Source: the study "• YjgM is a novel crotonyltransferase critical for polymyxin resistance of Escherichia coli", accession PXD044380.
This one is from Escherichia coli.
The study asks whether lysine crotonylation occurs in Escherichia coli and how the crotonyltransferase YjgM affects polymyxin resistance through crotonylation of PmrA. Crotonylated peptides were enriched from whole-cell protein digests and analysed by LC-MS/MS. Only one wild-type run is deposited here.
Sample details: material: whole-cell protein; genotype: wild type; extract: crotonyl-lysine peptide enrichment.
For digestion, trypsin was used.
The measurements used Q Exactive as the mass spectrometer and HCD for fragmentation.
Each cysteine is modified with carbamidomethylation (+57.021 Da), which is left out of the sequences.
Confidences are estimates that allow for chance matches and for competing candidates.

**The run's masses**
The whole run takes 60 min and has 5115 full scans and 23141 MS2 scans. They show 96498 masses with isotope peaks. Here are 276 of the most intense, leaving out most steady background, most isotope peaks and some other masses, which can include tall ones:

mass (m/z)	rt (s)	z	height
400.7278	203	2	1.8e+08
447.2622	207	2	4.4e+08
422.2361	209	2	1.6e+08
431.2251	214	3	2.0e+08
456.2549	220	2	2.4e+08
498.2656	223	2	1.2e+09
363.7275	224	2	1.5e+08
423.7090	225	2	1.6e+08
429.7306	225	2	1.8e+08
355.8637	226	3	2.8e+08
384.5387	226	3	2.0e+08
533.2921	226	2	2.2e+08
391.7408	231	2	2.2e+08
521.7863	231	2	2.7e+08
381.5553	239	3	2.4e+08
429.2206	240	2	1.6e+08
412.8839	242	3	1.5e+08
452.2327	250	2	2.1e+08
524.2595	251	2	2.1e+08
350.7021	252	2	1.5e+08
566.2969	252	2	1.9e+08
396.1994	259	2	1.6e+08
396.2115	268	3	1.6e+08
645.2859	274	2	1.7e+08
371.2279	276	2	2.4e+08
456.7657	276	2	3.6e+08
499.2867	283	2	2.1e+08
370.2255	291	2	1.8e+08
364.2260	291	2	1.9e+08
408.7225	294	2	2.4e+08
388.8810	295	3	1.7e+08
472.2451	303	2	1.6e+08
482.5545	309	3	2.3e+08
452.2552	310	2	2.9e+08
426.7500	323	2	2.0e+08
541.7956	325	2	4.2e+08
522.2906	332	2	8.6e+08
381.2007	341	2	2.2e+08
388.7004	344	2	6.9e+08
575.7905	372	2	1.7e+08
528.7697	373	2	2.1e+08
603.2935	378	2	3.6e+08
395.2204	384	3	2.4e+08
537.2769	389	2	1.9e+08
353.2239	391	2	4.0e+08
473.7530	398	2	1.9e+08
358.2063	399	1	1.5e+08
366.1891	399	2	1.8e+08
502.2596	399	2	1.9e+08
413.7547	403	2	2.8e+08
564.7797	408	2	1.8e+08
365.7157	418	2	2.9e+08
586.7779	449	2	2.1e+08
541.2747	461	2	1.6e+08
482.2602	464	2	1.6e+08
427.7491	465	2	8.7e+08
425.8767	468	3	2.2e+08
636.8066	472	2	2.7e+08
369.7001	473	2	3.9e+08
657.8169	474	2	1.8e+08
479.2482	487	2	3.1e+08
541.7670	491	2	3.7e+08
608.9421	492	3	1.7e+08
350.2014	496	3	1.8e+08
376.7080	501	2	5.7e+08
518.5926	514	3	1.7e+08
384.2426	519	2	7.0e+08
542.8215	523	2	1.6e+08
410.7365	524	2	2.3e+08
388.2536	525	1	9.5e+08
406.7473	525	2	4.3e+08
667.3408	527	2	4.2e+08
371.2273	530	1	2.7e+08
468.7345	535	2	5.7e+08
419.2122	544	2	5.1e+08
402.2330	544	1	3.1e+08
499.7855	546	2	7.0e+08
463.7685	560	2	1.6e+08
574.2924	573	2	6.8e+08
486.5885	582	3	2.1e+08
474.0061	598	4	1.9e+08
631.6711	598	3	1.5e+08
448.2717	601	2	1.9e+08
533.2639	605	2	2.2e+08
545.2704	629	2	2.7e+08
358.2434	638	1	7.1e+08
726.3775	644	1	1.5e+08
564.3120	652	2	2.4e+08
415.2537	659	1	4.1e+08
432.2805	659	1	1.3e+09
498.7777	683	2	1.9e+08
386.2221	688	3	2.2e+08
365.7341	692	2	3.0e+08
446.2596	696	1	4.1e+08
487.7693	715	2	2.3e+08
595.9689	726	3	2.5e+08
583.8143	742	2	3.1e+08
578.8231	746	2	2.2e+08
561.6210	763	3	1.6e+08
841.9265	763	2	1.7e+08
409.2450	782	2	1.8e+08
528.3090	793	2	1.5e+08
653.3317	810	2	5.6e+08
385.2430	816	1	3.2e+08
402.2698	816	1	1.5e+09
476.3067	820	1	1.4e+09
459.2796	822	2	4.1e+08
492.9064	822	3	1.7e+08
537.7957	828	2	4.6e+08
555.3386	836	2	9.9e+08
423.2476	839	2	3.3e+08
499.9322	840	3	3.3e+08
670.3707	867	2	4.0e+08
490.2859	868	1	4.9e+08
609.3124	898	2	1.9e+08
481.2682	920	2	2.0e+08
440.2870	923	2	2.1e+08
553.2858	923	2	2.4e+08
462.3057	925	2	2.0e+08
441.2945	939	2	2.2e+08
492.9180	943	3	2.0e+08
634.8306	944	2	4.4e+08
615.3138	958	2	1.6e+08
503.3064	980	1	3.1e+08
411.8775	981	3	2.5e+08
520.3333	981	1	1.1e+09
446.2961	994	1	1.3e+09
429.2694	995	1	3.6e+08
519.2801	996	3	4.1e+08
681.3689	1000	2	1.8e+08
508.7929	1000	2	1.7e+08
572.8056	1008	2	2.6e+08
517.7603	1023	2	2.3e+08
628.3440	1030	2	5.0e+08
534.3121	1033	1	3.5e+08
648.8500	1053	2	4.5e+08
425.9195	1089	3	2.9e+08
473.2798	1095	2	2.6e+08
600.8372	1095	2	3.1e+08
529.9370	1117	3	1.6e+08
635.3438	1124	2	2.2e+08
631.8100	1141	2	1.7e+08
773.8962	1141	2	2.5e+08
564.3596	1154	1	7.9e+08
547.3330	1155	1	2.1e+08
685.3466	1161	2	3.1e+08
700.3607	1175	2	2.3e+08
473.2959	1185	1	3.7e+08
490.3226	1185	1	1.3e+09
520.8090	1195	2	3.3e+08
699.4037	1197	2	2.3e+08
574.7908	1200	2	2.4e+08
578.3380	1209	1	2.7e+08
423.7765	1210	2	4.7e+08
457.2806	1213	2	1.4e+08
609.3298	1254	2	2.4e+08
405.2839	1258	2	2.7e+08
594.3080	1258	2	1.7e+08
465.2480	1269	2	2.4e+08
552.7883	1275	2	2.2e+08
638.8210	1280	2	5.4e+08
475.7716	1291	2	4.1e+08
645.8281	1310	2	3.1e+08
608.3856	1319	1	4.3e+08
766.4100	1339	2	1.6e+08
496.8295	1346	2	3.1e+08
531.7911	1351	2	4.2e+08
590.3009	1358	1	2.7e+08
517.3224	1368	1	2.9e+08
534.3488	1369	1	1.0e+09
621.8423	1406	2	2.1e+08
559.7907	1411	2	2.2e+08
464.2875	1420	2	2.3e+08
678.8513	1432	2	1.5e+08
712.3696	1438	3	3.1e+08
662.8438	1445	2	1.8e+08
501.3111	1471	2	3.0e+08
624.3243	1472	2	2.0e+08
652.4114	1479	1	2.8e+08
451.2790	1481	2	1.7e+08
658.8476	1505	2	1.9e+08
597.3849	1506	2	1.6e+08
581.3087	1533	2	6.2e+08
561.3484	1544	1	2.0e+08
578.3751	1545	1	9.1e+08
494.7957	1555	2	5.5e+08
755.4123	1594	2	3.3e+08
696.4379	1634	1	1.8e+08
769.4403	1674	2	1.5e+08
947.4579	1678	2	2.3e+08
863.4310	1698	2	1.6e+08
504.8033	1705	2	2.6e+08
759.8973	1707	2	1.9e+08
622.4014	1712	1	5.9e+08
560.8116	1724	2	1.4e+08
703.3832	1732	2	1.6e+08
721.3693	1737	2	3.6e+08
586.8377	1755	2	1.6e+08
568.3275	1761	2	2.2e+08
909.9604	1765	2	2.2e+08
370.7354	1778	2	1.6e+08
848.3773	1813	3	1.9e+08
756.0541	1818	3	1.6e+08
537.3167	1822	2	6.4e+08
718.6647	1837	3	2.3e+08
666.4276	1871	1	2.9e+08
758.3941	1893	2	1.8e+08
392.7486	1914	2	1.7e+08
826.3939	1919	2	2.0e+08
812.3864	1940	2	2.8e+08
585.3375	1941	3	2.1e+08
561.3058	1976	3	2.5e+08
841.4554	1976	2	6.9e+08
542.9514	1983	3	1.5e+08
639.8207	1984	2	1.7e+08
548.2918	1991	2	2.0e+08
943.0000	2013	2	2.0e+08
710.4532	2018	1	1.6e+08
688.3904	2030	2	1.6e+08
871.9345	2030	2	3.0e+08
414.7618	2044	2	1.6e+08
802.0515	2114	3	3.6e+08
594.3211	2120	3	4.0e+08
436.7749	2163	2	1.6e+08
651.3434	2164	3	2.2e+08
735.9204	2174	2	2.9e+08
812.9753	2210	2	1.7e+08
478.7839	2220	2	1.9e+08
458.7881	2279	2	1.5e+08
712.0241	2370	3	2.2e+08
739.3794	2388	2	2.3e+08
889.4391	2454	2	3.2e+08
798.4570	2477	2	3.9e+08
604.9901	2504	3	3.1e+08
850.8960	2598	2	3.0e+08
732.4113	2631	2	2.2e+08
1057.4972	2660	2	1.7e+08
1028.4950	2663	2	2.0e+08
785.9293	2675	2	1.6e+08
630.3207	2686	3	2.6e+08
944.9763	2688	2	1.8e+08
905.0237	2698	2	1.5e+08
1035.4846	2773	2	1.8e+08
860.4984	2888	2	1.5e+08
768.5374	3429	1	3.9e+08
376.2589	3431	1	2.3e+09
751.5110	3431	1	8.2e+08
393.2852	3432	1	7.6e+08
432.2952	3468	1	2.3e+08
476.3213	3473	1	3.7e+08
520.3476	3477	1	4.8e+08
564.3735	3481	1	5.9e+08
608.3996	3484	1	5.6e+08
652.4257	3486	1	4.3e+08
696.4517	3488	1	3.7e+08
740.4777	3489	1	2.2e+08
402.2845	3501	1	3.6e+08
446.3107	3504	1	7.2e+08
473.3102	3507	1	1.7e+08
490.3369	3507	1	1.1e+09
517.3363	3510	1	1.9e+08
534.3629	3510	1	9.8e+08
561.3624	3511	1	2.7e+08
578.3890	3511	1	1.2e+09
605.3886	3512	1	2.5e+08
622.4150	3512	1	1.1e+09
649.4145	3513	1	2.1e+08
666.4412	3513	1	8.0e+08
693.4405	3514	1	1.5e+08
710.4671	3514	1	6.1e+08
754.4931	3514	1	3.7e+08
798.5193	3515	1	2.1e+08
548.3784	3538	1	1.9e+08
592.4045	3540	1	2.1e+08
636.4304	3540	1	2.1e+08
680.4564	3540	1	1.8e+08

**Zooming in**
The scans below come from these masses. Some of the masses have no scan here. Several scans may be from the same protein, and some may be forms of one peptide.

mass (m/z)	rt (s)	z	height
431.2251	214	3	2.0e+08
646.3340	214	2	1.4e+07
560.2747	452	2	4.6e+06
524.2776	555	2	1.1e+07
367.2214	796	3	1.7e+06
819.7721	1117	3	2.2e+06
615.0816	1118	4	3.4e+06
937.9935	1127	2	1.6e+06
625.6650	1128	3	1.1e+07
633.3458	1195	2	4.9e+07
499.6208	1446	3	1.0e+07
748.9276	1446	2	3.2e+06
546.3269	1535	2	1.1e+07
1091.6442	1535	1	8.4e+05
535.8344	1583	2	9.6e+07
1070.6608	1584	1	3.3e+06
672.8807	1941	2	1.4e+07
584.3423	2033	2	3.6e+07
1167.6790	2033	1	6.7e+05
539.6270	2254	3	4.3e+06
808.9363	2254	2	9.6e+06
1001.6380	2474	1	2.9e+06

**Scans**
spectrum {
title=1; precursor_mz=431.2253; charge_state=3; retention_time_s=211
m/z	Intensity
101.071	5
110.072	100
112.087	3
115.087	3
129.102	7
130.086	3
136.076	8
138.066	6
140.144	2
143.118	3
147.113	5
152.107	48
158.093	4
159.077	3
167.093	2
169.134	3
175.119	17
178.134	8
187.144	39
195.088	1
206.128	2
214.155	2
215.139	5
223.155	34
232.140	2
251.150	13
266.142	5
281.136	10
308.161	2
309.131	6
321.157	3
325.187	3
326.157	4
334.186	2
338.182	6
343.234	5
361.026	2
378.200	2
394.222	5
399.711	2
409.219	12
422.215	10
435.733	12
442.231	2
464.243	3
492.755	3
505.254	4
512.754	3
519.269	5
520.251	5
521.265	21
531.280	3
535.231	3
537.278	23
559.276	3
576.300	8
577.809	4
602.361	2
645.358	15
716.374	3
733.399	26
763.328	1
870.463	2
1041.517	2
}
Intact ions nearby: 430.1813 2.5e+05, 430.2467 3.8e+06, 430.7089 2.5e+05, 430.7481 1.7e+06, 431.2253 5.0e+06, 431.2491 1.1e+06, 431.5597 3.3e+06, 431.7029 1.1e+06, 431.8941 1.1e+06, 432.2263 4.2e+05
Marked peaks: {"101.071": "Imm-Q", "110.072": "Imm-H", "112.087": "Imm-R-17", "136.076": "Imm-Y", "158.093": "y1-17", "167.093": "int(GH-28)", "175.119": "y1", "195.088": "int(GH)", "223.155": "a2", "251.150": "b2", "309.131": "int(GGGH)", "321.157": "y2-17", "325.187": "int(K(cr)Q)", "334.186": "int(HK(cr))", "338.182": "y2", "378.200": "b7^2", "394.222": "a5", "409.219": "y3", "422.215": "b5", "435.733": "y6^2", "442.231": "b8^2", "464.243": "y7^2", "492.755": "y8^2", "512.754": "y9-17^2", "519.269": "y4-18", "520.251": "y4-17", "521.265": "y9^2", "531.280": "a6", "537.278": "y4", "559.276": "b6", "577.809": "y10^2", "716.374": "y5-17", "733.399": "y5", "870.463": "y6", "1041.517": "y9"}
First choice: HIGGGHK(cr)QAYR
Match probability: 99%
From: Large ribosomal subunit protein uL2 (rplB, P60424)

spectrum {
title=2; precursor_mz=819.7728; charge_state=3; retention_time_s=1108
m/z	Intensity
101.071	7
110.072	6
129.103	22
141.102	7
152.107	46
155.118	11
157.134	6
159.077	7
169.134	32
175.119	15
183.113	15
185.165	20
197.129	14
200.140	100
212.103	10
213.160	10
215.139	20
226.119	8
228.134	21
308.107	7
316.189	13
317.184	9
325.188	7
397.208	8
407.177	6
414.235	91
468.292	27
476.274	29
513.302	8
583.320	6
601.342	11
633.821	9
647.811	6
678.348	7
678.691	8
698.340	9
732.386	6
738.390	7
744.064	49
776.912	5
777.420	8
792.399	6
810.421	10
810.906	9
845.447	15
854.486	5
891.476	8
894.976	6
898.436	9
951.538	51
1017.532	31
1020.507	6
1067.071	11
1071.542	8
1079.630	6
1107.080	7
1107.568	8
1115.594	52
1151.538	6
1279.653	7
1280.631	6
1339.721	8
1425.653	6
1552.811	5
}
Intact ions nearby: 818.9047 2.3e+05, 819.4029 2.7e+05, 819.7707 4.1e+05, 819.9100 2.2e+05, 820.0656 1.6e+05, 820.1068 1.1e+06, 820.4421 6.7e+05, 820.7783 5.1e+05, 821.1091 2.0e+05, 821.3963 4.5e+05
Marked peaks: {"101.071": "Imm-Q", "110.072": "Imm-H", "175.119": "y1", "200.140": "a2", "228.134": "b2", "325.188": "b3", "476.274": "y9^2", "601.342": "y6", "744.064": "y21^3", "776.912": "y14^2", "777.420": "y14^2 iso1", "845.447": "y15^2", "854.486": "y8", "894.976": "y16^2", "951.538": "y9", "1017.532": "y19^2", "1067.071": "y20^2", "1079.630": "y10", "1107.080": "y21-17^2", "1115.594": "y21^2", "1339.721": "y12"}
First choice: NIPVGSTVHNVEMKPGK(cr)GGQLAR
Match probability: 99%
From: Large ribosomal subunit protein uL2 (rplB, P60424)

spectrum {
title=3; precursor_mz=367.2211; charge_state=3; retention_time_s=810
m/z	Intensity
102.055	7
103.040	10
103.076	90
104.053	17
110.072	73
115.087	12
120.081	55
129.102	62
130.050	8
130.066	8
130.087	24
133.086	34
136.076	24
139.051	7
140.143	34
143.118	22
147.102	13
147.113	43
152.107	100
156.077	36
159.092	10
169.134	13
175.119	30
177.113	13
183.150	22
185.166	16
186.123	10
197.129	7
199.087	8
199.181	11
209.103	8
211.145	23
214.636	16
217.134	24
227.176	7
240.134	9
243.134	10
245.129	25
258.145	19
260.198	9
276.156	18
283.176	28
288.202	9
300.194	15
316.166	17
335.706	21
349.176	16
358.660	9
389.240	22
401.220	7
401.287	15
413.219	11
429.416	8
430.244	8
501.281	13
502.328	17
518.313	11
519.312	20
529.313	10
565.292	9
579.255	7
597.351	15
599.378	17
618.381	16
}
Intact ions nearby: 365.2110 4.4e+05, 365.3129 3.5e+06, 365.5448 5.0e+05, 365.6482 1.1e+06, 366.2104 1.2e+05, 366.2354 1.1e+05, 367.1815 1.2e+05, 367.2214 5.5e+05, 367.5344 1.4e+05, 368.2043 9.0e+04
Marked peaks: {"102.055": "Imm-E", "120.081": "Imm-F", "129.102": "y1-18", "130.066": "y2-17^2", "130.087": "y1-17", "133.086": "b3-18^2", "147.113": "y1", "186.123": "b2", "258.145": "y2-18", "276.156": "y2", "283.176": "b3", "300.194": "y5^2", "316.166": "int(PFA)", "335.706": "y6^2", "389.240": "y3", "413.219": "b4-17", "430.244": "b4", "501.281": "b5", "502.328": "y4", "599.378": "y5"}
First choice: GKPFAPLLEK
Match probability: 99%
From: Large ribosomal subunit protein uL2 (rplB, P60424)

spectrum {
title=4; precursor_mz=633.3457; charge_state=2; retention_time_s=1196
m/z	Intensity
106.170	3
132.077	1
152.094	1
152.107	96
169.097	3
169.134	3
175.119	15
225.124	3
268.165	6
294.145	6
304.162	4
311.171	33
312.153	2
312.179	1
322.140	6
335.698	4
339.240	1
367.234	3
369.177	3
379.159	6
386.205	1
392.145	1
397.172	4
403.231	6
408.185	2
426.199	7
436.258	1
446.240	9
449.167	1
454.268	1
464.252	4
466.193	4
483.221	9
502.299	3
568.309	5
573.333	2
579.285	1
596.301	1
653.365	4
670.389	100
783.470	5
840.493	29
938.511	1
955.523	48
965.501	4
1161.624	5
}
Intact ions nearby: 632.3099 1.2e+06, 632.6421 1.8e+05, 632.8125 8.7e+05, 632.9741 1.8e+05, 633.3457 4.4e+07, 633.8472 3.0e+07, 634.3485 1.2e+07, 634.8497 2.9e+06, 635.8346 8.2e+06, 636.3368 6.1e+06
Marked peaks: {"169.097": "int(PA)", "175.119": "y1", "268.165": "int(GIP)", "294.145": "b2-17", "304.162": "y2", "311.171": "b2", "312.153": "int(K(cr)D)", "335.698": "y6^2", "367.234": "int(PAVV)", "369.177": "int(K(cr)DG)", "386.205": "y3-17", "403.231": "y3", "408.185": "b3-18", "426.199": "b3", "466.193": "b4-17", "483.221": "b4", "502.299": "y4", "568.309": "a5", "573.333": "y5", "596.301": "b5", "653.365": "y6-17", "670.389": "y6", "783.470": "y7", "840.493": "y8", "955.523": "y9"}
First choice: NK(cr)DGIPAVVER
Match probability: 99%
From: Large ribosomal subunit protein uL2 (rplB, P60424)

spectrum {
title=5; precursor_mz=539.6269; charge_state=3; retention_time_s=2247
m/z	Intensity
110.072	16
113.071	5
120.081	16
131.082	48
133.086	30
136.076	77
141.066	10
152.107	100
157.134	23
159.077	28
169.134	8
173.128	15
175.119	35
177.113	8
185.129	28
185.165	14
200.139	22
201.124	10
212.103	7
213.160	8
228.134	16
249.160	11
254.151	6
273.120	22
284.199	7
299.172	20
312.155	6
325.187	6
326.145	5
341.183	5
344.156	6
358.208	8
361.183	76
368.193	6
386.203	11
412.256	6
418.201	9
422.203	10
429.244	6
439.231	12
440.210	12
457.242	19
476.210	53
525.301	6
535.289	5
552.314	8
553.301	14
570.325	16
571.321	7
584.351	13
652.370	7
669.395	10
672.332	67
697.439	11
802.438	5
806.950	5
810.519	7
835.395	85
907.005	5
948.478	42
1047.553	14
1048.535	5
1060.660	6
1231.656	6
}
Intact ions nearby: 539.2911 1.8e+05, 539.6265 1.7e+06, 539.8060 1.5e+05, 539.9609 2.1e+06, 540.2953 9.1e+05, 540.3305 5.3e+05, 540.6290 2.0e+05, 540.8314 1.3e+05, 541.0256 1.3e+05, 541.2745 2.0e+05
Marked peaks: {"131.082": "a2", "136.076": "Imm-Y", "141.066": "b2-18", "157.134": "int(IA-28)", "159.077": "b2", "175.119": "y1", "185.129": "int(IA)", "185.165": "int(LV-28)", "200.139": "int(NI-28)", "213.160": "int(LV)", "228.134": "int(NI)", "273.120": "b3", "284.199": "int(ALV)", "299.172": "int(ANI)", "312.155": "int(K(cr)D)", "344.156": "y3-17", "358.208": "a4", "361.183": "y3", "368.193": "b4-18", "386.203": "b4", "412.256": "int(NIAL)", "418.201": "y6^2", "429.244": "a5", "439.231": "b5-18", "440.210": "b5-17", "457.242": "b5", "476.210": "y4", "552.314": "b6-18", "553.301": "b6-17", "570.325": "b6", "652.370": "b7-17", "669.395": "b7", "672.332": "y5", "835.395": "y6", "948.478": "y7", "1047.553": "y8"}
First choice: SANIALVLYK(cr)DGER
Match probability: 99%
From: Large ribosomal subunit protein uL2 (rplB, P60424)

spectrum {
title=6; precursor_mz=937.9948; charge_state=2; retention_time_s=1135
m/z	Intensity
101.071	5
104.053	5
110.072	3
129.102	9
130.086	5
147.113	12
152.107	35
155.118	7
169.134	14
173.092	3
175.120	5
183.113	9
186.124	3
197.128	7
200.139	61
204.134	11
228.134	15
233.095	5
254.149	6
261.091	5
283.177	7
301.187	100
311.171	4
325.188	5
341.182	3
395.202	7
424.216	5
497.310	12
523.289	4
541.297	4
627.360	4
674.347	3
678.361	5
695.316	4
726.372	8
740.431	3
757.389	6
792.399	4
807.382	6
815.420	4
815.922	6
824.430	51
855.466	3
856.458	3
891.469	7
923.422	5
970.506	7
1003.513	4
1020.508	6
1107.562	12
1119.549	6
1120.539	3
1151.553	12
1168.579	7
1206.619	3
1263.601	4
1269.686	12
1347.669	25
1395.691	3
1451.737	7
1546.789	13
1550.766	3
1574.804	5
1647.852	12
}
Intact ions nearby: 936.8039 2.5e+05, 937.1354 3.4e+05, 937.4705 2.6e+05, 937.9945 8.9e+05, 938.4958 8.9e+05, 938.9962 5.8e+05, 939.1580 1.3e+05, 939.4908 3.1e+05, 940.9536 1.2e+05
Compared with scan 2, this peptide measures about 582.32 Da lighter. Recurring here: that scan's b2 and b3. Moved by the same mass, divided by the ion's charge: that scan's y10 to 497.310 (y4 here), y12 to 757.389 (y6 here), y19^2 to 726.372 (y13^2 here), y21^2 to 824.430 (y15^2 here).
Marked peaks: {"104.053": "Imm-M", "110.072": "Imm-H", "129.102": "y1-18", "130.086": "y1-17", "147.113": "y1", "169.134": "int(PV-28)", "186.124": "y2-18", "197.128": "int(PV)", "200.139": "a2", "204.134": "y2", "228.134": "b2", "233.095": "int(EM-28)", "254.149": "int(PVG)", "261.091": "int(EM)", "283.177": "y3-18", "301.187": "y3", "325.188": "b3", "341.182": "int(PVGS)", "497.310": "y4", "541.297": "int(PVGSTV)", "726.372": "y13^2", "757.389": "y6", "815.420": "y15-18^2", "815.922": "y15-17^2", "824.430": "y15^2", "856.458": "y7", "970.506": "y8", "1107.562": "y9", "1206.619": "y10", "1451.737": "y13", "1574.804": "b14", "1647.852": "y15"}
First choice: NIPVGSTVHNVEMK(cr)PGK
Match probability: 99%
From: Large ribosomal subunit protein uL2 (rplB, P60424)

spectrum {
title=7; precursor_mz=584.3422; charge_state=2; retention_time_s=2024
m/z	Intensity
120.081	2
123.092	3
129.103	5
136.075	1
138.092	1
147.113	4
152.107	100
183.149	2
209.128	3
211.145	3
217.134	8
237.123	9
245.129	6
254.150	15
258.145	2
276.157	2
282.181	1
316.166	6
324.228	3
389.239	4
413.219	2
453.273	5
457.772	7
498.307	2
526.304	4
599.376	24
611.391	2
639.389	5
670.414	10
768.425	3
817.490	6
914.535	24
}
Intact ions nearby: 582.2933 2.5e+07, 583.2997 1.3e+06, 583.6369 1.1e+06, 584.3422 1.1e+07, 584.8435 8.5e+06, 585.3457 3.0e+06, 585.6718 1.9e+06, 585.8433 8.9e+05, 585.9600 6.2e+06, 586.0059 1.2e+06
Relative to scan 3, the neutral mass is about 68.03 Da heavier. Shared peaks include scan 3's y1, y2, y3 and y5. Moved by the same mass: that scan's b2 to 254.150.
Marked peaks: {"120.081": "Imm-F", "129.103": "y1-18", "147.113": "y1", "183.149": "int(PL-28)", "211.145": "int(PL)", "217.134": "int(PF-28)", "237.123": "b2-17", "245.129": "int(PF)", "254.150": "b2", "258.145": "y2-18", "276.157": "y2", "282.181": "int(APL)", "316.166": "int(PFA)", "324.228": "int(PLL)", "389.239": "y3", "413.219": "int(PFAP)", "453.273": "int(PLLE)", "457.772": "y8^2", "526.304": "int(PFAPL)", "599.376": "y5", "639.389": "int(PFAPLL)", "670.414": "y6", "817.490": "y7", "914.535": "y8"}
First choice: GK(cr)PFAPLLEK
Match probability: 99%
From: Large ribosomal subunit protein uL2 (rplB, P60424)

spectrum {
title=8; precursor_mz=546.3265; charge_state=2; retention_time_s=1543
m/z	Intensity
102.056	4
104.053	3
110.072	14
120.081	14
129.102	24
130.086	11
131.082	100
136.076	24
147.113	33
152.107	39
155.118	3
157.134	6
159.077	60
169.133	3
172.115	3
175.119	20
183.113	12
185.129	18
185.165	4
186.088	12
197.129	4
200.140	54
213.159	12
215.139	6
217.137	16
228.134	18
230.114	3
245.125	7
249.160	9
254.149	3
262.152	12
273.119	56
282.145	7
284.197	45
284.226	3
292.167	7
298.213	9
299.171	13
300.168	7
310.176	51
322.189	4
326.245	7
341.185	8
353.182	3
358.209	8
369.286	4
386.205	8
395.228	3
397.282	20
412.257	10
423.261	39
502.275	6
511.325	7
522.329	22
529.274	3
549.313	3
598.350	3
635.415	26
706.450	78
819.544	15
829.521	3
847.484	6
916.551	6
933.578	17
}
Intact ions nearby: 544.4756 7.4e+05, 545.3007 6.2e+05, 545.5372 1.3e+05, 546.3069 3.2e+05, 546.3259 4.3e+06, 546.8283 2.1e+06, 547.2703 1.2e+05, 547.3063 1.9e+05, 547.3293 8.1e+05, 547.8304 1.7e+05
Compared with scan 5, this peptide measures about 525.22 Da lighter. Shared peaks include scan 5's b2, b3 and b4. Shifted by that mass: scan 5's y5 to 147.113 (y1 here), y6 to 310.176 (y2 here), y7 to 423.261 (y3 here), y8 to 522.329 (y4 here).
Marked peaks: {"129.102": "y1-18", "130.086": "y1-17", "131.082": "a2", "136.076": "Imm-Y", "147.113": "y1", "157.134": "int(IA-28)", "159.077": "b2", "185.129": "int(IA)", "185.165": "int(LV-28)", "186.088": "int(AN)", "200.140": "int(NI-28)", "213.159": "int(LV)", "228.134": "int(NI)", "245.125": "a3", "273.119": "b3", "284.197": "int(ALV)", "292.167": "y2-18", "298.213": "int(IAL)", "299.171": "int(ANI)", "310.176": "y2", "326.245": "int(LVL)", "358.209": "a4", "386.205": "b4", "397.282": "int(IALV)", "412.257": "int(NIAL)", "423.261": "y3", "522.329": "y4", "635.415": "y5", "706.450": "y6", "916.551": "y8-17", "933.578": "y8"}
First choice: SANIALVLYK
Match probability: 99%
From: Large ribosomal subunit protein uL2 (rplB, P60424)

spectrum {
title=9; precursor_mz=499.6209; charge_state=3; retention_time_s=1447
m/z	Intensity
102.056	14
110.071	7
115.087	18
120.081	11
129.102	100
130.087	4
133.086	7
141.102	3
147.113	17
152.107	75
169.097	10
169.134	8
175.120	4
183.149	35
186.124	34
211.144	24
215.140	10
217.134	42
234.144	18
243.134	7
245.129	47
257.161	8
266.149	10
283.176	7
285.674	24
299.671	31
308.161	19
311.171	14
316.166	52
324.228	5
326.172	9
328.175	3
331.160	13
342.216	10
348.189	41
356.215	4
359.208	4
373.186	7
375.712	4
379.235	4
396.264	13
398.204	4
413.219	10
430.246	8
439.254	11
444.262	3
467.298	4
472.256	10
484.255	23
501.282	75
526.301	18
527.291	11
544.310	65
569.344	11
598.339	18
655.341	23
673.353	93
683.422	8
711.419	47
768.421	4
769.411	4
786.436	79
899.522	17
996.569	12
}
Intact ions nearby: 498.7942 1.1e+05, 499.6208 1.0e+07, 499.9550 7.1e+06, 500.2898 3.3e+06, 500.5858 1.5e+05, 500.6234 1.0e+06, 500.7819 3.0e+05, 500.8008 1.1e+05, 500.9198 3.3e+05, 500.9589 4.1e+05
Compared with scan 3, this peptide measures about 397.20 Da heavier. The peaks in common include that scan's b2, b3, b4, b5 and y1. Moved by the same mass: scan 3's y2 to 673.353 (y5 here), y3 to 786.436 (y6 here), y4 to 899.522 (y7 here), y5 to 996.569 (y8 here).
Marked peaks: {"102.056": "Imm-E", "120.081": "Imm-F", "129.102": "y1-18", "130.087": "y1-17", "133.086": "b3-18^2", "147.113": "y1", "169.097": "b2-17", "183.149": "int(PL-28)", "186.124": "b2", "211.144": "int(PL)", "215.140": "int(LE-28)", "217.134": "int(PF-28)", "234.144": "y2", "243.134": "int(LE)", "245.129": "int(PF)", "266.149": "b3-17", "283.176": "b3", "299.671": "b6^2", "308.161": "int(EK(cr)-18)", "311.171": "int(K(cr)N)", "316.166": "int(PFA)", "324.228": "int(PLL)", "326.172": "int(EK(cr))", "328.175": "y5-18^2", "331.160": "y3-17", "348.189": "y3", "356.215": "b7^2", "398.204": "int(K(cr)NS)", "413.219": "b4-17", "430.246": "b4", "439.254": "int(LEK(cr))", "444.262": "int(KPFA)", "484.255": "b5-17", "501.282": "b5", "526.301": "y4-18", "544.310": "y4", "598.339": "b6", "655.341": "y5-18", "673.353": "y5", "683.422": "a7", "711.419": "b7", "768.421": "y6-18", "769.411": "y6-17", "786.436": "y6", "899.522": "y7", "996.569": "y8"}
First choice: GKPFAPLLEK(cr)NSK
Match probability: 99%
From: Large ribosomal subunit protein uL2 (rplB, P60424)

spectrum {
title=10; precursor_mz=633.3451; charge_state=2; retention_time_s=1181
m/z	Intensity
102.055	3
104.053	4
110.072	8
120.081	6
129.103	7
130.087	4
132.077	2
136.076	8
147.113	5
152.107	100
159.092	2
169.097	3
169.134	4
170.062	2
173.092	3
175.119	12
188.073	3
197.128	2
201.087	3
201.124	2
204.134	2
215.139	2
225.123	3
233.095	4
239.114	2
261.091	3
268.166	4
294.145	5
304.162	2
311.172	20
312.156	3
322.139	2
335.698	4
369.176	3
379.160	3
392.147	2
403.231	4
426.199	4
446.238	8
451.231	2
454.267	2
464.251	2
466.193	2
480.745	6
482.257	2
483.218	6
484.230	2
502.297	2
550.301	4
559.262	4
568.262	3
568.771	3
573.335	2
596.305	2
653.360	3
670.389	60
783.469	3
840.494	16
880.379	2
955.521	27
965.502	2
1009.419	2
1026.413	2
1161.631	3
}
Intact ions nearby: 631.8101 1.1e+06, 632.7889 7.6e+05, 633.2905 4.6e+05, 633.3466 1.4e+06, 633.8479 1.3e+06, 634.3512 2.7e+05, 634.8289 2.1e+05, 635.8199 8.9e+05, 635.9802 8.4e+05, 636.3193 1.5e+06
The same precursor as scan 4 and at about the same time. Shared peaks include that scan's y3, y4, y5, y6, y6^2, y7, y8 and y9.
Marked peaks: {"102.055": "Imm-E", "169.097": "int(PA)", "175.119": "y1", "268.166": "int(GIP)", "294.145": "b2-17", "304.162": "y2", "311.172": "b2", "312.156": "int(K(cr)D)", "335.698": "y6^2", "369.176": "int(K(cr)DG)", "403.231": "y3", "426.199": "b3", "466.193": "b4-17", "483.218": "b4", "502.297": "y4", "573.335": "y5", "596.305": "b5", "653.360": "y6-17", "670.389": "y6", "783.469": "y7", "840.494": "y8", "955.521": "y9"}
First choice: NK(cr)DGIPAVVER
Match probability: 99%
From: Large ribosomal subunit protein uL2 (rplB, P60424)

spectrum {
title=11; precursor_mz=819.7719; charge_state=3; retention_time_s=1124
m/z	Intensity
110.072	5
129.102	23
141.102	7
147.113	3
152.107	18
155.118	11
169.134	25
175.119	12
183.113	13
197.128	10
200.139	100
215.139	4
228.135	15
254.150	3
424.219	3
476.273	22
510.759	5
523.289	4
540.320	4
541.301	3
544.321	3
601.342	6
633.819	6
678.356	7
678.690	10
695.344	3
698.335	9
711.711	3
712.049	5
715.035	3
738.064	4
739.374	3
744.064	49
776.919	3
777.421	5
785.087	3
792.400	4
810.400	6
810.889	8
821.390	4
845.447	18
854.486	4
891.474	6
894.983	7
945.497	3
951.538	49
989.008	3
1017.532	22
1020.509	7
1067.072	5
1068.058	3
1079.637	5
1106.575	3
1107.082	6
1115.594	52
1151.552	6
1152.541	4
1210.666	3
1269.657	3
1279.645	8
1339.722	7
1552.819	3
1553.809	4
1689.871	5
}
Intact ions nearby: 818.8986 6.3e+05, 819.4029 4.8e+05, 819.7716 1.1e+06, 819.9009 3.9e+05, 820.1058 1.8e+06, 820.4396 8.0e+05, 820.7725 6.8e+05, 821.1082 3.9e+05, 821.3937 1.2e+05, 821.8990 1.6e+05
The same precursor as scan 2 and at about the same time. Recurring here: scan 2's y12, y14^2, y15^2, y16^2, y19^2, y20^2, y21^2 and y21^3.
Marked peaks: {"110.072": "Imm-H", "169.134": "int(PV-28)", "175.119": "y1", "197.128": "int(PV)", "200.139": "a2", "228.135": "b2", "254.150": "int(GK(cr))", "476.273": "y9^2", "540.320": "y10^2", "541.301": "int(PVGSTV)", "544.321": "y5", "601.342": "y6", "711.711": "y20^3", "712.049": "y20^3 iso1", "744.064": "y21^3", "776.919": "y14^2", "777.421": "y14^2 iso1", "845.447": "y15^2", "854.486": "y8", "894.983": "y16^2", "945.497": "y17^2", "951.538": "y9", "1017.532": "y19^2", "1067.072": "y20^2", "1079.637": "y10", "1106.575": "b21^2", "1107.082": "y21-17^2", "1115.594": "y21^2", "1210.666": "y11", "1339.722": "y12", "1552.819": "y14"}
First choice: NIPVGSTVHNVEMKPGK(cr)GGQLAR
Match probability: 99%
From: Large ribosomal subunit protein uL2 (rplB, P60424)

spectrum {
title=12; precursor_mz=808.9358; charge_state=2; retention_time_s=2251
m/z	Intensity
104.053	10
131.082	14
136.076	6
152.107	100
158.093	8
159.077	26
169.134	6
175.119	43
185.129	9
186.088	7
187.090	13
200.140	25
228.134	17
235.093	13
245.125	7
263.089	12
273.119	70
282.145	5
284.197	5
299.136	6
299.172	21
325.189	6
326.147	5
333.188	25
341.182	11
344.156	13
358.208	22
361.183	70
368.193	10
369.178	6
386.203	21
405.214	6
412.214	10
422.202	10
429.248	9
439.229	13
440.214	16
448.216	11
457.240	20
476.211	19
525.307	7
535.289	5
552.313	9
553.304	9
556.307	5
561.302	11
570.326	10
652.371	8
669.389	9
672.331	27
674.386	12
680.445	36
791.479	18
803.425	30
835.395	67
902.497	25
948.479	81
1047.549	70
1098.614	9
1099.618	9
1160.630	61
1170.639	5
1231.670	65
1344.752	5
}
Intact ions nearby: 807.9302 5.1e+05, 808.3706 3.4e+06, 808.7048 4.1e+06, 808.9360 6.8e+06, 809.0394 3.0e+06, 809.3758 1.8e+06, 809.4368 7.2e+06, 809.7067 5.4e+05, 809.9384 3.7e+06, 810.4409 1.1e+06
Same neutral mass as scan 5, at another charge and at about the same time. Recurring here: that scan's b7, y1, y3, y4, y5, y6, y7 and y8.
Marked peaks: {"131.082": "a2", "136.076": "Imm-Y", "158.093": "y1-17", "159.077": "b2", "175.119": "y1", "185.129": "int(IA)", "186.088": "int(AN)", "200.140": "int(NI-28)", "228.134": "int(NI)", "245.125": "a3", "273.119": "b3", "284.197": "int(ALV)", "299.172": "int(ANI)", "344.156": "y3-17", "358.208": "a4", "361.183": "y3", "368.193": "b4-18", "369.178": "b4-17", "386.203": "b4", "429.248": "a5", "439.229": "b5-18", "440.214": "b5-17", "457.240": "b5", "476.211": "y4", "552.313": "b6-18", "553.304": "b6-17", "570.326": "b6", "652.371": "b7-17", "669.389": "b7", "672.331": "y5", "835.395": "y6", "948.479": "y7", "1047.549": "y8", "1160.630": "y9", "1231.670": "y10", "1344.752": "y11"}
First choice: SANIALVLYK(cr)DGER
Match probability: 99%
From: Large ribosomal subunit protein uL2 (rplB, P60424)

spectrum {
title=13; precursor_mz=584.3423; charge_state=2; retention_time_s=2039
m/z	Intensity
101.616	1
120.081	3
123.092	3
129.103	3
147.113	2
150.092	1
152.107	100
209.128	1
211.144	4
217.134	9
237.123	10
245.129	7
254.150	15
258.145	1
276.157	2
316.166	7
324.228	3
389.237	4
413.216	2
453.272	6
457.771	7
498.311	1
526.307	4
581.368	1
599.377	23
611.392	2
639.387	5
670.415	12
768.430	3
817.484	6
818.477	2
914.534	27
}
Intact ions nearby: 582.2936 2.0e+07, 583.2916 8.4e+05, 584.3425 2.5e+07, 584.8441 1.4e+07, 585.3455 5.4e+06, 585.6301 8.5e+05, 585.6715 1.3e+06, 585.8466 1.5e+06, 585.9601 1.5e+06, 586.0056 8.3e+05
The same precursor as scan 7 and at about the same time. Shared peaks include that scan's y1, y2, y3, y5, y6, y7, y8 and y8^2.
Marked peaks: {"120.081": "Imm-F", "129.103": "y1-18", "147.113": "y1", "211.144": "int(PL)", "217.134": "int(PF-28)", "237.123": "b2-17", "245.129": "int(PF)", "254.150": "b2", "258.145": "y2-18", "276.157": "y2", "316.166": "int(PFA)", "324.228": "int(PLL)", "389.237": "y3", "413.216": "int(PFAP)", "453.272": "int(PLLE)", "457.771": "y8^2", "581.368": "y5-18", "599.377": "y5", "639.387": "int(PFAPLL)", "670.415": "y6", "817.484": "y7", "914.534": "y8"}
First choice: GK(cr)PFAPLLEK
Match probability: 99%
From: Large ribosomal subunit protein uL2 (rplB, P60424)

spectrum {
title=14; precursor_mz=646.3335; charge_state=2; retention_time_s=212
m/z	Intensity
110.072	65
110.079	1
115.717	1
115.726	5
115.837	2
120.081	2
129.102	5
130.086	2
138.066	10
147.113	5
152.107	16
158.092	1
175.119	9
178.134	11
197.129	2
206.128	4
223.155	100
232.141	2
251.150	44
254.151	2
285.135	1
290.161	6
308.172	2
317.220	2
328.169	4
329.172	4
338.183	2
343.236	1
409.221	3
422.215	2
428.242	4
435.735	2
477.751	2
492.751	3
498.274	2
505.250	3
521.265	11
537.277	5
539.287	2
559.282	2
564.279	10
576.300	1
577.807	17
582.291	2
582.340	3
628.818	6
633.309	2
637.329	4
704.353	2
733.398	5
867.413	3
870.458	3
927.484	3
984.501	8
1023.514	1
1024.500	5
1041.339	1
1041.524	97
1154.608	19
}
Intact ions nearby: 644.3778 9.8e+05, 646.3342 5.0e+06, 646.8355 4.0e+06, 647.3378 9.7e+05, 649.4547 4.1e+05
The same neutral mass as scan 1, at another charge and at about the same time. Shared peaks include that scan's y4, y5, y6, y6^2, y8^2, y9, y9^2 and y10^2.
Marked peaks: {"110.072": "Imm-H", "158.092": "y1-17", "175.119": "y1", "223.155": "a2", "251.150": "b2", "290.161": "b3-18", "308.172": "b3", "338.183": "y2", "409.221": "y3", "422.215": "b5", "435.735": "y6^2", "477.751": "b9^2", "492.751": "y8^2", "521.265": "y9^2", "537.277": "y4", "577.807": "y10^2", "637.329": "parent-18^2", "733.398": "y5", "870.458": "y6", "927.484": "y7", "984.501": "y8", "1024.500": "y9-17", "1041.524": "y9", "1154.608": "y10"}
First choice: HIGGGHK(cr)QAYR
Match probability: 99%
From: Large ribosomal subunit protein uL2 (rplB, P60424)

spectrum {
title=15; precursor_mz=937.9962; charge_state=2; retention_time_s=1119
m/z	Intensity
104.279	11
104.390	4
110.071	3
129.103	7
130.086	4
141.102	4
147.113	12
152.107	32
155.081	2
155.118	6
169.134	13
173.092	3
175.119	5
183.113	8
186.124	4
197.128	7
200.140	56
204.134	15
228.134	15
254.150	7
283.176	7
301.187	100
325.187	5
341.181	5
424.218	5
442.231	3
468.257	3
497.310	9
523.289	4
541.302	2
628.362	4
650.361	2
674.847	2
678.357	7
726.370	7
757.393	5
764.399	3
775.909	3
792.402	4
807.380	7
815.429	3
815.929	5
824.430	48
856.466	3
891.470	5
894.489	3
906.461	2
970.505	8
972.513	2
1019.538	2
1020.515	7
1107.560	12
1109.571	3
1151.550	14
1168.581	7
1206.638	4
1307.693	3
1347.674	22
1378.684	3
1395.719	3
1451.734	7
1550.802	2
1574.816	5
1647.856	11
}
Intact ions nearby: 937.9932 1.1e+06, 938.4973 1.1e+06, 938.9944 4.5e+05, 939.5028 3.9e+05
Same precursor as scan 6 and at about the same time. Recurring here: that scan's y7, y8, y9, y10, y13, y13^2, y15 and y15^2.
Marked peaks: {"110.071": "Imm-H", "129.103": "y1-18", "130.086": "y1-17", "147.113": "y1", "155.081": "int(PG)", "169.134": "int(PV-28)", "186.124": "y2-18", "197.128": "int(PV)", "200.140": "a2", "204.134": "y2", "228.134": "b2", "254.150": "int(PVG)", "283.176": "y3-18", "301.187": "y3", "325.187": "b3", "341.181": "int(PVGS)", "442.231": "int(PVGST)", "497.310": "y4", "541.302": "int(PVGSTV)", "726.370": "y13^2", "757.393": "y6", "775.909": "y14^2", "815.429": "y15-18^2", "815.929": "y15-18^2 iso1", "824.430": "y15^2", "856.466": "y7", "970.505": "y8", "1019.538": "b10", "1107.560": "y9", "1206.638": "y10", "1307.693": "y11", "1378.684": "b13", "1451.734": "y13", "1550.802": "y14", "1574.816": "b14", "1647.856": "y15"}
First choice: NIPVGSTVHNVEMK(cr)PGK
Match probability: 99%
From: Large ribosomal subunit protein uL2 (rplB, P60424)

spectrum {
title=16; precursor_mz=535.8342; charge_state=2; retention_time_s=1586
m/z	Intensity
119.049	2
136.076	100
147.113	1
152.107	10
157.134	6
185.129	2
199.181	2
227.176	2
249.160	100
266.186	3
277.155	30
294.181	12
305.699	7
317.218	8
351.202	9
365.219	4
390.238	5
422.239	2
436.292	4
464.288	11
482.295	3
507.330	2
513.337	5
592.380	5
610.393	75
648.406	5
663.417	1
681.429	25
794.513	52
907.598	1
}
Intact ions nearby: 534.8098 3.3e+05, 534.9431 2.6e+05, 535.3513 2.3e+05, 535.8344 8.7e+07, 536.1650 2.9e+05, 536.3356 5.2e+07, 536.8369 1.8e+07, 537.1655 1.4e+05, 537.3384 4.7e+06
Marked peaks: {"136.076": "Imm-Y", "147.113": "y1", "157.134": "int(LA-28)", "185.129": "int(LA)", "199.181": "int(IL-28)", "227.176": "int(IL)", "249.160": "a2", "266.186": "int(PK(cr)-28)", "277.155": "b2", "294.181": "int(PK(cr))", "305.699": "y5^2", "317.218": "y3", "351.202": "int(PK(cr)G)", "365.219": "int(APK(cr))", "390.238": "b3", "422.239": "int(APK(cr)G)", "464.288": "int(PK(cr)GL)", "513.337": "y4", "610.393": "y5", "681.429": "y6", "794.513": "y7", "907.598": "y8"}
First choice: YILAPK(cr)GLK
Match probability: 99%
From: Large ribosomal subunit protein uL2 (rplB, P60424)

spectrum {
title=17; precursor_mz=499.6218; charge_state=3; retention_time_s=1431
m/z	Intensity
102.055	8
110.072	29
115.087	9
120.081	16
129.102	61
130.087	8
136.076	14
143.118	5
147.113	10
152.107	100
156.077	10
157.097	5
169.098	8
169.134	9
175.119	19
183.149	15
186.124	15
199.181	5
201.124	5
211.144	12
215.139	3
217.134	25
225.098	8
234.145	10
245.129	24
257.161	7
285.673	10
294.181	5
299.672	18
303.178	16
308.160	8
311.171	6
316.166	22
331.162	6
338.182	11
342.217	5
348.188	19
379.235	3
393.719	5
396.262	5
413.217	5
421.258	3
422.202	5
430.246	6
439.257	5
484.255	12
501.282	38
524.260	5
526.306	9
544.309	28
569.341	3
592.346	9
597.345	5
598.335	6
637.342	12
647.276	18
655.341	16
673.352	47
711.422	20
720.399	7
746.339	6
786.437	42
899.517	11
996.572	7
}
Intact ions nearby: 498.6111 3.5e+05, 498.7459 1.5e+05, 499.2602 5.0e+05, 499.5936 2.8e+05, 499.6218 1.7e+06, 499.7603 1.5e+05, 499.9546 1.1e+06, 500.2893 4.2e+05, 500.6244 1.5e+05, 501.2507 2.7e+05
The same precursor as scan 9 and at about the same time. The peaks in common include scan 9's y1, y2, y3, y4, y5, y6, y7 and y8.
Marked peaks: {"102.055": "Imm-E", "120.081": "Imm-F", "129.102": "y1-18", "130.087": "y1-17", "147.113": "y1", "169.098": "b2-17", "183.149": "int(PL-28)", "186.124": "b2", "211.144": "int(PL)", "217.134": "int(PF-28)", "234.145": "y2", "245.129": "int(PF)", "299.672": "b6^2", "311.171": "int(K(cr)N)", "316.166": "int(PFA)", "331.162": "y3-17", "348.188": "y3", "393.719": "y6^2", "413.217": "b4-17", "430.246": "b4", "439.257": "int(LEK(cr))", "484.255": "b5-17", "501.282": "b5", "526.306": "int(PFAPL)", "544.309": "y4", "598.335": "b6", "655.341": "y5-18", "673.352": "y5", "711.422": "b7", "786.437": "y6", "899.517": "y7", "996.572": "y8"}
First choice: GKPFAPLLEK(cr)NSK
Match probability: 99%
From: Large ribosomal subunit protein uL2 (rplB, P60424)

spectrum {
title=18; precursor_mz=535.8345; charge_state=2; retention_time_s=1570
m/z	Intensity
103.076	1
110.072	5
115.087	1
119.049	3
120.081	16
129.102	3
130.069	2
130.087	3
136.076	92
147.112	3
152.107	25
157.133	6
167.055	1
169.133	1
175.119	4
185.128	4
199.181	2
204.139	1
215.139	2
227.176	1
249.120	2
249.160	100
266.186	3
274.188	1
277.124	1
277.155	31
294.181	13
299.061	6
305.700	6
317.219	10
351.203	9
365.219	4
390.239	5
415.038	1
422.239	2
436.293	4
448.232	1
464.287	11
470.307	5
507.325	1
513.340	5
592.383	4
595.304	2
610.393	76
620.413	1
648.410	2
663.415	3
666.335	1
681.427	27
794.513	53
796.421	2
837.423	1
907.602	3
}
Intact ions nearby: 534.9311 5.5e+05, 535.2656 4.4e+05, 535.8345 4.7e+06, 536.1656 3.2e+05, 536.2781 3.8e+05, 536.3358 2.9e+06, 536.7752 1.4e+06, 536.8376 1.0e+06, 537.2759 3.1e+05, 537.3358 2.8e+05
Same precursor as scan 16 and at about the same time. Shared peaks include scan 16's y1, y3, y4, y5, y5^2, y6, y7 and y8.
Marked peaks: {"129.102": "y1-18", "130.087": "y1-17", "136.076": "Imm-Y", "147.112": "y1", "157.133": "int(LA-28)", "185.128": "int(LA)", "199.181": "int(IL-28)", "227.176": "int(IL)", "249.160": "a2", "266.186": "int(PK(cr)-28)", "277.155": "b2", "294.181": "int(PK(cr))", "305.700": "y5^2", "317.219": "y3", "351.203": "int(PK(cr)G)", "365.219": "int(APK(cr))", "390.239": "b3", "422.239": "int(APK(cr)G)", "464.287": "int(PK(cr)GL)", "513.340": "y4", "610.393": "y5", "681.427": "y6", "794.513": "y7", "907.602": "y8"}
First choice: YILAPK(cr)GLK
Match probability: 99%
From: Large ribosomal subunit protein uL2 (rplB, P60424)

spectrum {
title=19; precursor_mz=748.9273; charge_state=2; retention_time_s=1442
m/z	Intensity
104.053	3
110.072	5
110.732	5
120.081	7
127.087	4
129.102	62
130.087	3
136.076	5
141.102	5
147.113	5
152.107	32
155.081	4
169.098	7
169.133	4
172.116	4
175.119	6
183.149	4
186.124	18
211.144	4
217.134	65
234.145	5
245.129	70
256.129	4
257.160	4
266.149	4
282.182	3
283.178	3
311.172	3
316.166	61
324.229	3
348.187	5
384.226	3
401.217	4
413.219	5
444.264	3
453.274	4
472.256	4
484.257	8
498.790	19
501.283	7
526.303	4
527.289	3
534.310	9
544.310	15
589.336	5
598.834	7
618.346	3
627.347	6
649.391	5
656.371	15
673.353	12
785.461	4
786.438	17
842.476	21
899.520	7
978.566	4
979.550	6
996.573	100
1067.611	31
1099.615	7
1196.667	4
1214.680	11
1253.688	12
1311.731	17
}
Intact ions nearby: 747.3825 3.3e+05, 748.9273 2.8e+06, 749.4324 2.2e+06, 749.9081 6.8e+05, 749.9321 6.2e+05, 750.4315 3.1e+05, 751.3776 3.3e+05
Same neutral mass as scan 9, at another charge and at about the same time. Shared peaks include that scan's y1, y2, y3, y4, y5, y6, y7 and y8.
Marked peaks: {"120.081": "Imm-F", "129.102": "y1-18", "130.087": "y1-17", "147.113": "y1", "169.098": "b2-17", "183.149": "int(PL-28)", "186.124": "b2", "211.144": "int(PL)", "217.134": "int(PF-28)", "234.145": "y2", "245.129": "int(PF)", "266.149": "b3-17", "282.182": "int(APL)", "283.178": "b3", "311.172": "int(K(cr)N)", "316.166": "int(PFA)", "324.229": "int(PLL)", "348.187": "y3", "413.219": "b4-17", "444.264": "int(KPFA)", "453.274": "int(PLLE)", "484.257": "b5-17", "498.790": "y8^2", "501.283": "b5", "526.303": "y4-18", "534.310": "y9^2", "544.310": "y4", "598.834": "y10-18^2", "649.391": "int(PLLEK(cr))", "656.371": "y11^2", "673.353": "y5", "786.438": "y6", "899.520": "y7", "978.566": "y8-18", "979.550": "y8-17", "996.573": "y8", "1067.611": "y9", "1196.667": "y10-18", "1214.680": "y10", "1311.731": "y11"}
First choice: GKPFAPLLEK(cr)NSK
Match probability: 99%
From: Large ribosomal subunit protein uL2 (rplB, P60424)

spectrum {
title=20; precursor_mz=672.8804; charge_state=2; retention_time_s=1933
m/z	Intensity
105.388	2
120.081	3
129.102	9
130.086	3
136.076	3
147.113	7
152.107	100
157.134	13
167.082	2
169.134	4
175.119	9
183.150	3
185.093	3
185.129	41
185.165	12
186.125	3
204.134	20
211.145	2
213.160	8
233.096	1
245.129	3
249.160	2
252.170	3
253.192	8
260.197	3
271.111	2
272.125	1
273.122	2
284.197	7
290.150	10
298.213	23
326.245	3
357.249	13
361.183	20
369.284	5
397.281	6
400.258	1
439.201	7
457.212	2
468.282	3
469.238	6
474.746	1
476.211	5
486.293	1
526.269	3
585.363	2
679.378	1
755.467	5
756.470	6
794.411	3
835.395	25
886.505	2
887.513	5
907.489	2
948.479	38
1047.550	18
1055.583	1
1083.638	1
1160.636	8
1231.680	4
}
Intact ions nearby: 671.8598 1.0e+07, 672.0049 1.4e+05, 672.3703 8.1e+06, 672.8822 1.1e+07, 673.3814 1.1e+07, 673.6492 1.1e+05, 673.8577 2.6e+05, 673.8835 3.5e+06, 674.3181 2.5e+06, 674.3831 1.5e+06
Relative to scan 12, this peptide measures about 272.11 Da lighter. The peaks in common include that scan's y1, y3, y4, y6, y7, y8, y9 and y10. Shifted by that mass: scan 12's b5 to 185.129 (b2 here), b6 to 298.213 (b3 here), b7 to 397.281 (b4 here).
Marked peaks: {"136.076": "Imm-Y", "157.134": "a2", "175.119": "y1", "185.129": "b2", "185.165": "int(LV-28)", "213.160": "int(LV)", "284.197": "int(ALV)", "298.213": "b3", "326.245": "int(LVL)", "361.183": "y3", "369.284": "a4", "397.281": "b4", "474.746": "y7^2", "476.211": "y4", "835.395": "y6", "948.479": "y7", "1047.550": "y8", "1160.636": "y9", "1231.680": "y10"}
First choice: IALVLYK(cr)DGER
Match probability: 90%
From: Large ribosomal subunit protein uL2 (rplB, P60424)

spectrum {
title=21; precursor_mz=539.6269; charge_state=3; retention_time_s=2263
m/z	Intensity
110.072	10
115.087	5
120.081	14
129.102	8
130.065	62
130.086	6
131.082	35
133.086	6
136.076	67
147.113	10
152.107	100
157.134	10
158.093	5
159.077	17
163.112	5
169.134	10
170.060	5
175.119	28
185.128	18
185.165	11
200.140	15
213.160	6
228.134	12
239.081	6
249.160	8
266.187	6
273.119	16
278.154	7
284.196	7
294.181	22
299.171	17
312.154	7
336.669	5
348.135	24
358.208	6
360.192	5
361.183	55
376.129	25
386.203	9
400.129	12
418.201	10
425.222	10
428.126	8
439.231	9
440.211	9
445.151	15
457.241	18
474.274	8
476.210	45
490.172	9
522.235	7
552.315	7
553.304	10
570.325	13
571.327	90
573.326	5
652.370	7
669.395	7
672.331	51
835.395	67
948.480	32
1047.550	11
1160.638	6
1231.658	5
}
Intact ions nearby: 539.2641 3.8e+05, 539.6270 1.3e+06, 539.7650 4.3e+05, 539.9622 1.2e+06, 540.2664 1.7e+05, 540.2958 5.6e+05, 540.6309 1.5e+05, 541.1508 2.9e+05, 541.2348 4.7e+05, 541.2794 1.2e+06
The same precursor as scan 5 and at about the same time. The peaks in common include that scan's y1, y3, y4, y5, y6, y6^2, y7 and y8.
Marked peaks: {"131.082": "a2", "136.076": "Imm-Y", "157.134": "int(IA-28)", "158.093": "y1-17", "159.077": "b2", "175.119": "y1", "185.128": "int(IA)", "185.165": "int(LV-28)", "200.140": "int(NI-28)", "213.160": "int(LV)", "228.134": "int(NI)", "273.119": "b3", "284.196": "int(ALV)", "299.171": "int(ANI)", "312.154": "int(K(cr)D)", "336.669": "y5^2", "358.208": "a4", "360.192": "int(YK(cr))", "361.183": "y3", "386.203": "b4", "418.201": "y6^2", "439.231": "b5-18", "440.211": "b5-17", "457.241": "b5", "476.210": "y4", "552.315": "b6-18", "553.304": "b6-17", "570.325": "b6", "652.370": "b7-17", "669.395": "b7", "672.331": "y5", "835.395": "y6", "948.480": "y7", "1047.550": "y8", "1160.638": "y9", "1231.658": "y10"}
First choice: SANIALVLYK(cr)DGER
Match probability: 99%
From: Large ribosomal subunit protein uL2 (rplB, P60424)

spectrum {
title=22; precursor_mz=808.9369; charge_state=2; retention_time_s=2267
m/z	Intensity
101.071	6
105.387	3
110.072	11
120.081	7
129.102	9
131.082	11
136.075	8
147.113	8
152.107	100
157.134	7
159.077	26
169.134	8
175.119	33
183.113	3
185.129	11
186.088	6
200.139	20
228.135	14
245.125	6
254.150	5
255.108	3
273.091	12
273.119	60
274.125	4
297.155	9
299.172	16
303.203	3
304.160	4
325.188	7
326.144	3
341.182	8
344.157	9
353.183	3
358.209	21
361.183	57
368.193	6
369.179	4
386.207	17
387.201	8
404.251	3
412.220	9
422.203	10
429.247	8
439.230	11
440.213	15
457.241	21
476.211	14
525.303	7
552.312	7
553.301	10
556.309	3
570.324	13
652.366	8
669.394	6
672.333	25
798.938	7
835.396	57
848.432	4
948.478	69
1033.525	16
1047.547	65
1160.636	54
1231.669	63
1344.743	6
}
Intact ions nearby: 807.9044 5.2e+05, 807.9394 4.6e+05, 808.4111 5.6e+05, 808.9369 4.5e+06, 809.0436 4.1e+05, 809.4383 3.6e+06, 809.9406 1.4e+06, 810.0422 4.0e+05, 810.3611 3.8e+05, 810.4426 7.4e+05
Same neutral mass as scan 5, at another charge and at about the same time. Recurring here: scan 5's b7, y1, y3, y4, y5, y6, y7 and y8.
Marked peaks: {"131.082": "a2", "136.075": "Imm-Y", "157.134": "int(IA-28)", "159.077": "b2", "175.119": "y1", "185.129": "int(IA)", "186.088": "int(AN)", "200.139": "int(NI-28)", "228.135": "int(NI)", "245.125": "a3", "255.108": "b3-18", "273.119": "b3", "299.172": "int(ANI)", "304.160": "y2", "344.157": "y3-17", "358.209": "a4", "361.183": "y3", "368.193": "b4-18", "369.179": "b4-17", "386.207": "b4", "429.247": "a5", "439.230": "b5-18", "440.213": "b5-17", "457.241": "b5", "476.211": "y4", "552.312": "b6-18", "553.301": "b6-17", "570.324": "b6", "652.366": "b7-17", "669.394": "b7", "672.333": "y5", "835.396": "y6", "948.478": "y7", "1047.547": "y8", "1160.636": "y9", "1231.669": "y10", "1344.743": "y11"}
First choice: SANIALVLYK(cr)DGER
Match probability: 99%
From: Large ribosomal subunit protein uL2 (rplB, P60424)

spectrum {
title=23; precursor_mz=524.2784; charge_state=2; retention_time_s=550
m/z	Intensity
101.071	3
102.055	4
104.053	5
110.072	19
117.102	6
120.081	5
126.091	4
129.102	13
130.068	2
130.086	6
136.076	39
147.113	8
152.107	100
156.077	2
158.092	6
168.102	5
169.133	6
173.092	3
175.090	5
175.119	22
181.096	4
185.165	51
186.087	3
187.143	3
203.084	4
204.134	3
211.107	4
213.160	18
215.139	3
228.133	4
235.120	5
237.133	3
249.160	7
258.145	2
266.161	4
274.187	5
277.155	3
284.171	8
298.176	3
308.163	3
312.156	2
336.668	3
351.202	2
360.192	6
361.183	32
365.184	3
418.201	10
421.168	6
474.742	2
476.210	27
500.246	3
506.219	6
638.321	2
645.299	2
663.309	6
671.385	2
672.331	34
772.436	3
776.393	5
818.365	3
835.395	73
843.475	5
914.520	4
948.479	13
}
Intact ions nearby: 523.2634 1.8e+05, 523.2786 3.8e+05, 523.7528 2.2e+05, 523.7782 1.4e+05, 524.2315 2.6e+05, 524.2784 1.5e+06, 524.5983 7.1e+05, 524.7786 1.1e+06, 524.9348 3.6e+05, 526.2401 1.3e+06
Compared with scan 20, this peptide measures about 297.20 Da lighter. Recurring here: scan 20's y1, y3, y4, y6, y7 and y7^2.
Marked peaks: {"102.055": "Imm-E", "136.076": "Imm-Y", "158.092": "y1-17", "175.119": "y1", "185.165": "a2", "213.160": "b2", "249.160": "int(LY-28)", "277.155": "int(LY)", "312.156": "int(K(cr)D)", "336.668": "y5^2", "360.192": "int(YK(cr))", "361.183": "y3", "418.201": "y6^2", "474.742": "y7^2", "476.210": "y4", "672.331": "y5", "818.365": "y6-17", "835.395": "y6", "948.479": "y7"}
First choice: VLYK(cr)DGER
Match probability: 90%
From: Large ribosomal subunit protein uL2 (rplB, P60424)

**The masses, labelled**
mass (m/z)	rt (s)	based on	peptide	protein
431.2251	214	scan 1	HIGGGHK(cr)QAYR	rplB
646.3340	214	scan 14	HIGGGHK(cr)QAYR	rplB
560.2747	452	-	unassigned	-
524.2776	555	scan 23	VLYK(cr)DGER	rplB
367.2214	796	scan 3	GKPFAPLLEK	rplB
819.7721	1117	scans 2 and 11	NIPVGSTVHNVEMKPGK(cr)GGQLAR	rplB
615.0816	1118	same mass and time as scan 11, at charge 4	NIPVGSTVHNVEMKPGK(cr)GGQLAR	rplB
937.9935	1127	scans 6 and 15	NIPVGSTVHNVEMK(cr)PGK	rplB
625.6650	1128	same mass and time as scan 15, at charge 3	NIPVGSTVHNVEMK(cr)PGK	rplB
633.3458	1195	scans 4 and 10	NK(cr)DGIPAVVER	rplB
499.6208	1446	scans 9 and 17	GKPFAPLLEK(cr)NSK	rplB
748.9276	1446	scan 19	GKPFAPLLEK(cr)NSK	rplB
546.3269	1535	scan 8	SANIALVLYK	rplB
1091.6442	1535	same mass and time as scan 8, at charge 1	SANIALVLYK	rplB
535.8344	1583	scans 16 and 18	YILAPK(cr)GLK	rplB
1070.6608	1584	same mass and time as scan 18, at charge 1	YILAPK(cr)GLK	rplB
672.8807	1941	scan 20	IALVLYK(cr)DGER	rplB
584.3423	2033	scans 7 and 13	GK(cr)PFAPLLEK	rplB
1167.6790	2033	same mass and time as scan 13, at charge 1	GK(cr)PFAPLLEK	rplB
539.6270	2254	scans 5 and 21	SANIALVLYK(cr)DGER	rplB
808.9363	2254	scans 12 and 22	SANIALVLYK(cr)DGER	rplB
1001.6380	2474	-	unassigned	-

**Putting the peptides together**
- Scans 1, 2, 3, 4, 5, 6, 7, 8, 9, 10, 11, 12, 13, 14, 15, 16, 17, 18, 19, 20, 21, 22 and 23: 11 peptides of Large ribosomal subunit protein uL2 (rplB, P60424). These scans cover residues 27-39, 53-63, 70-80, 88-101, 103-111 and 134-156 of its 273 residues.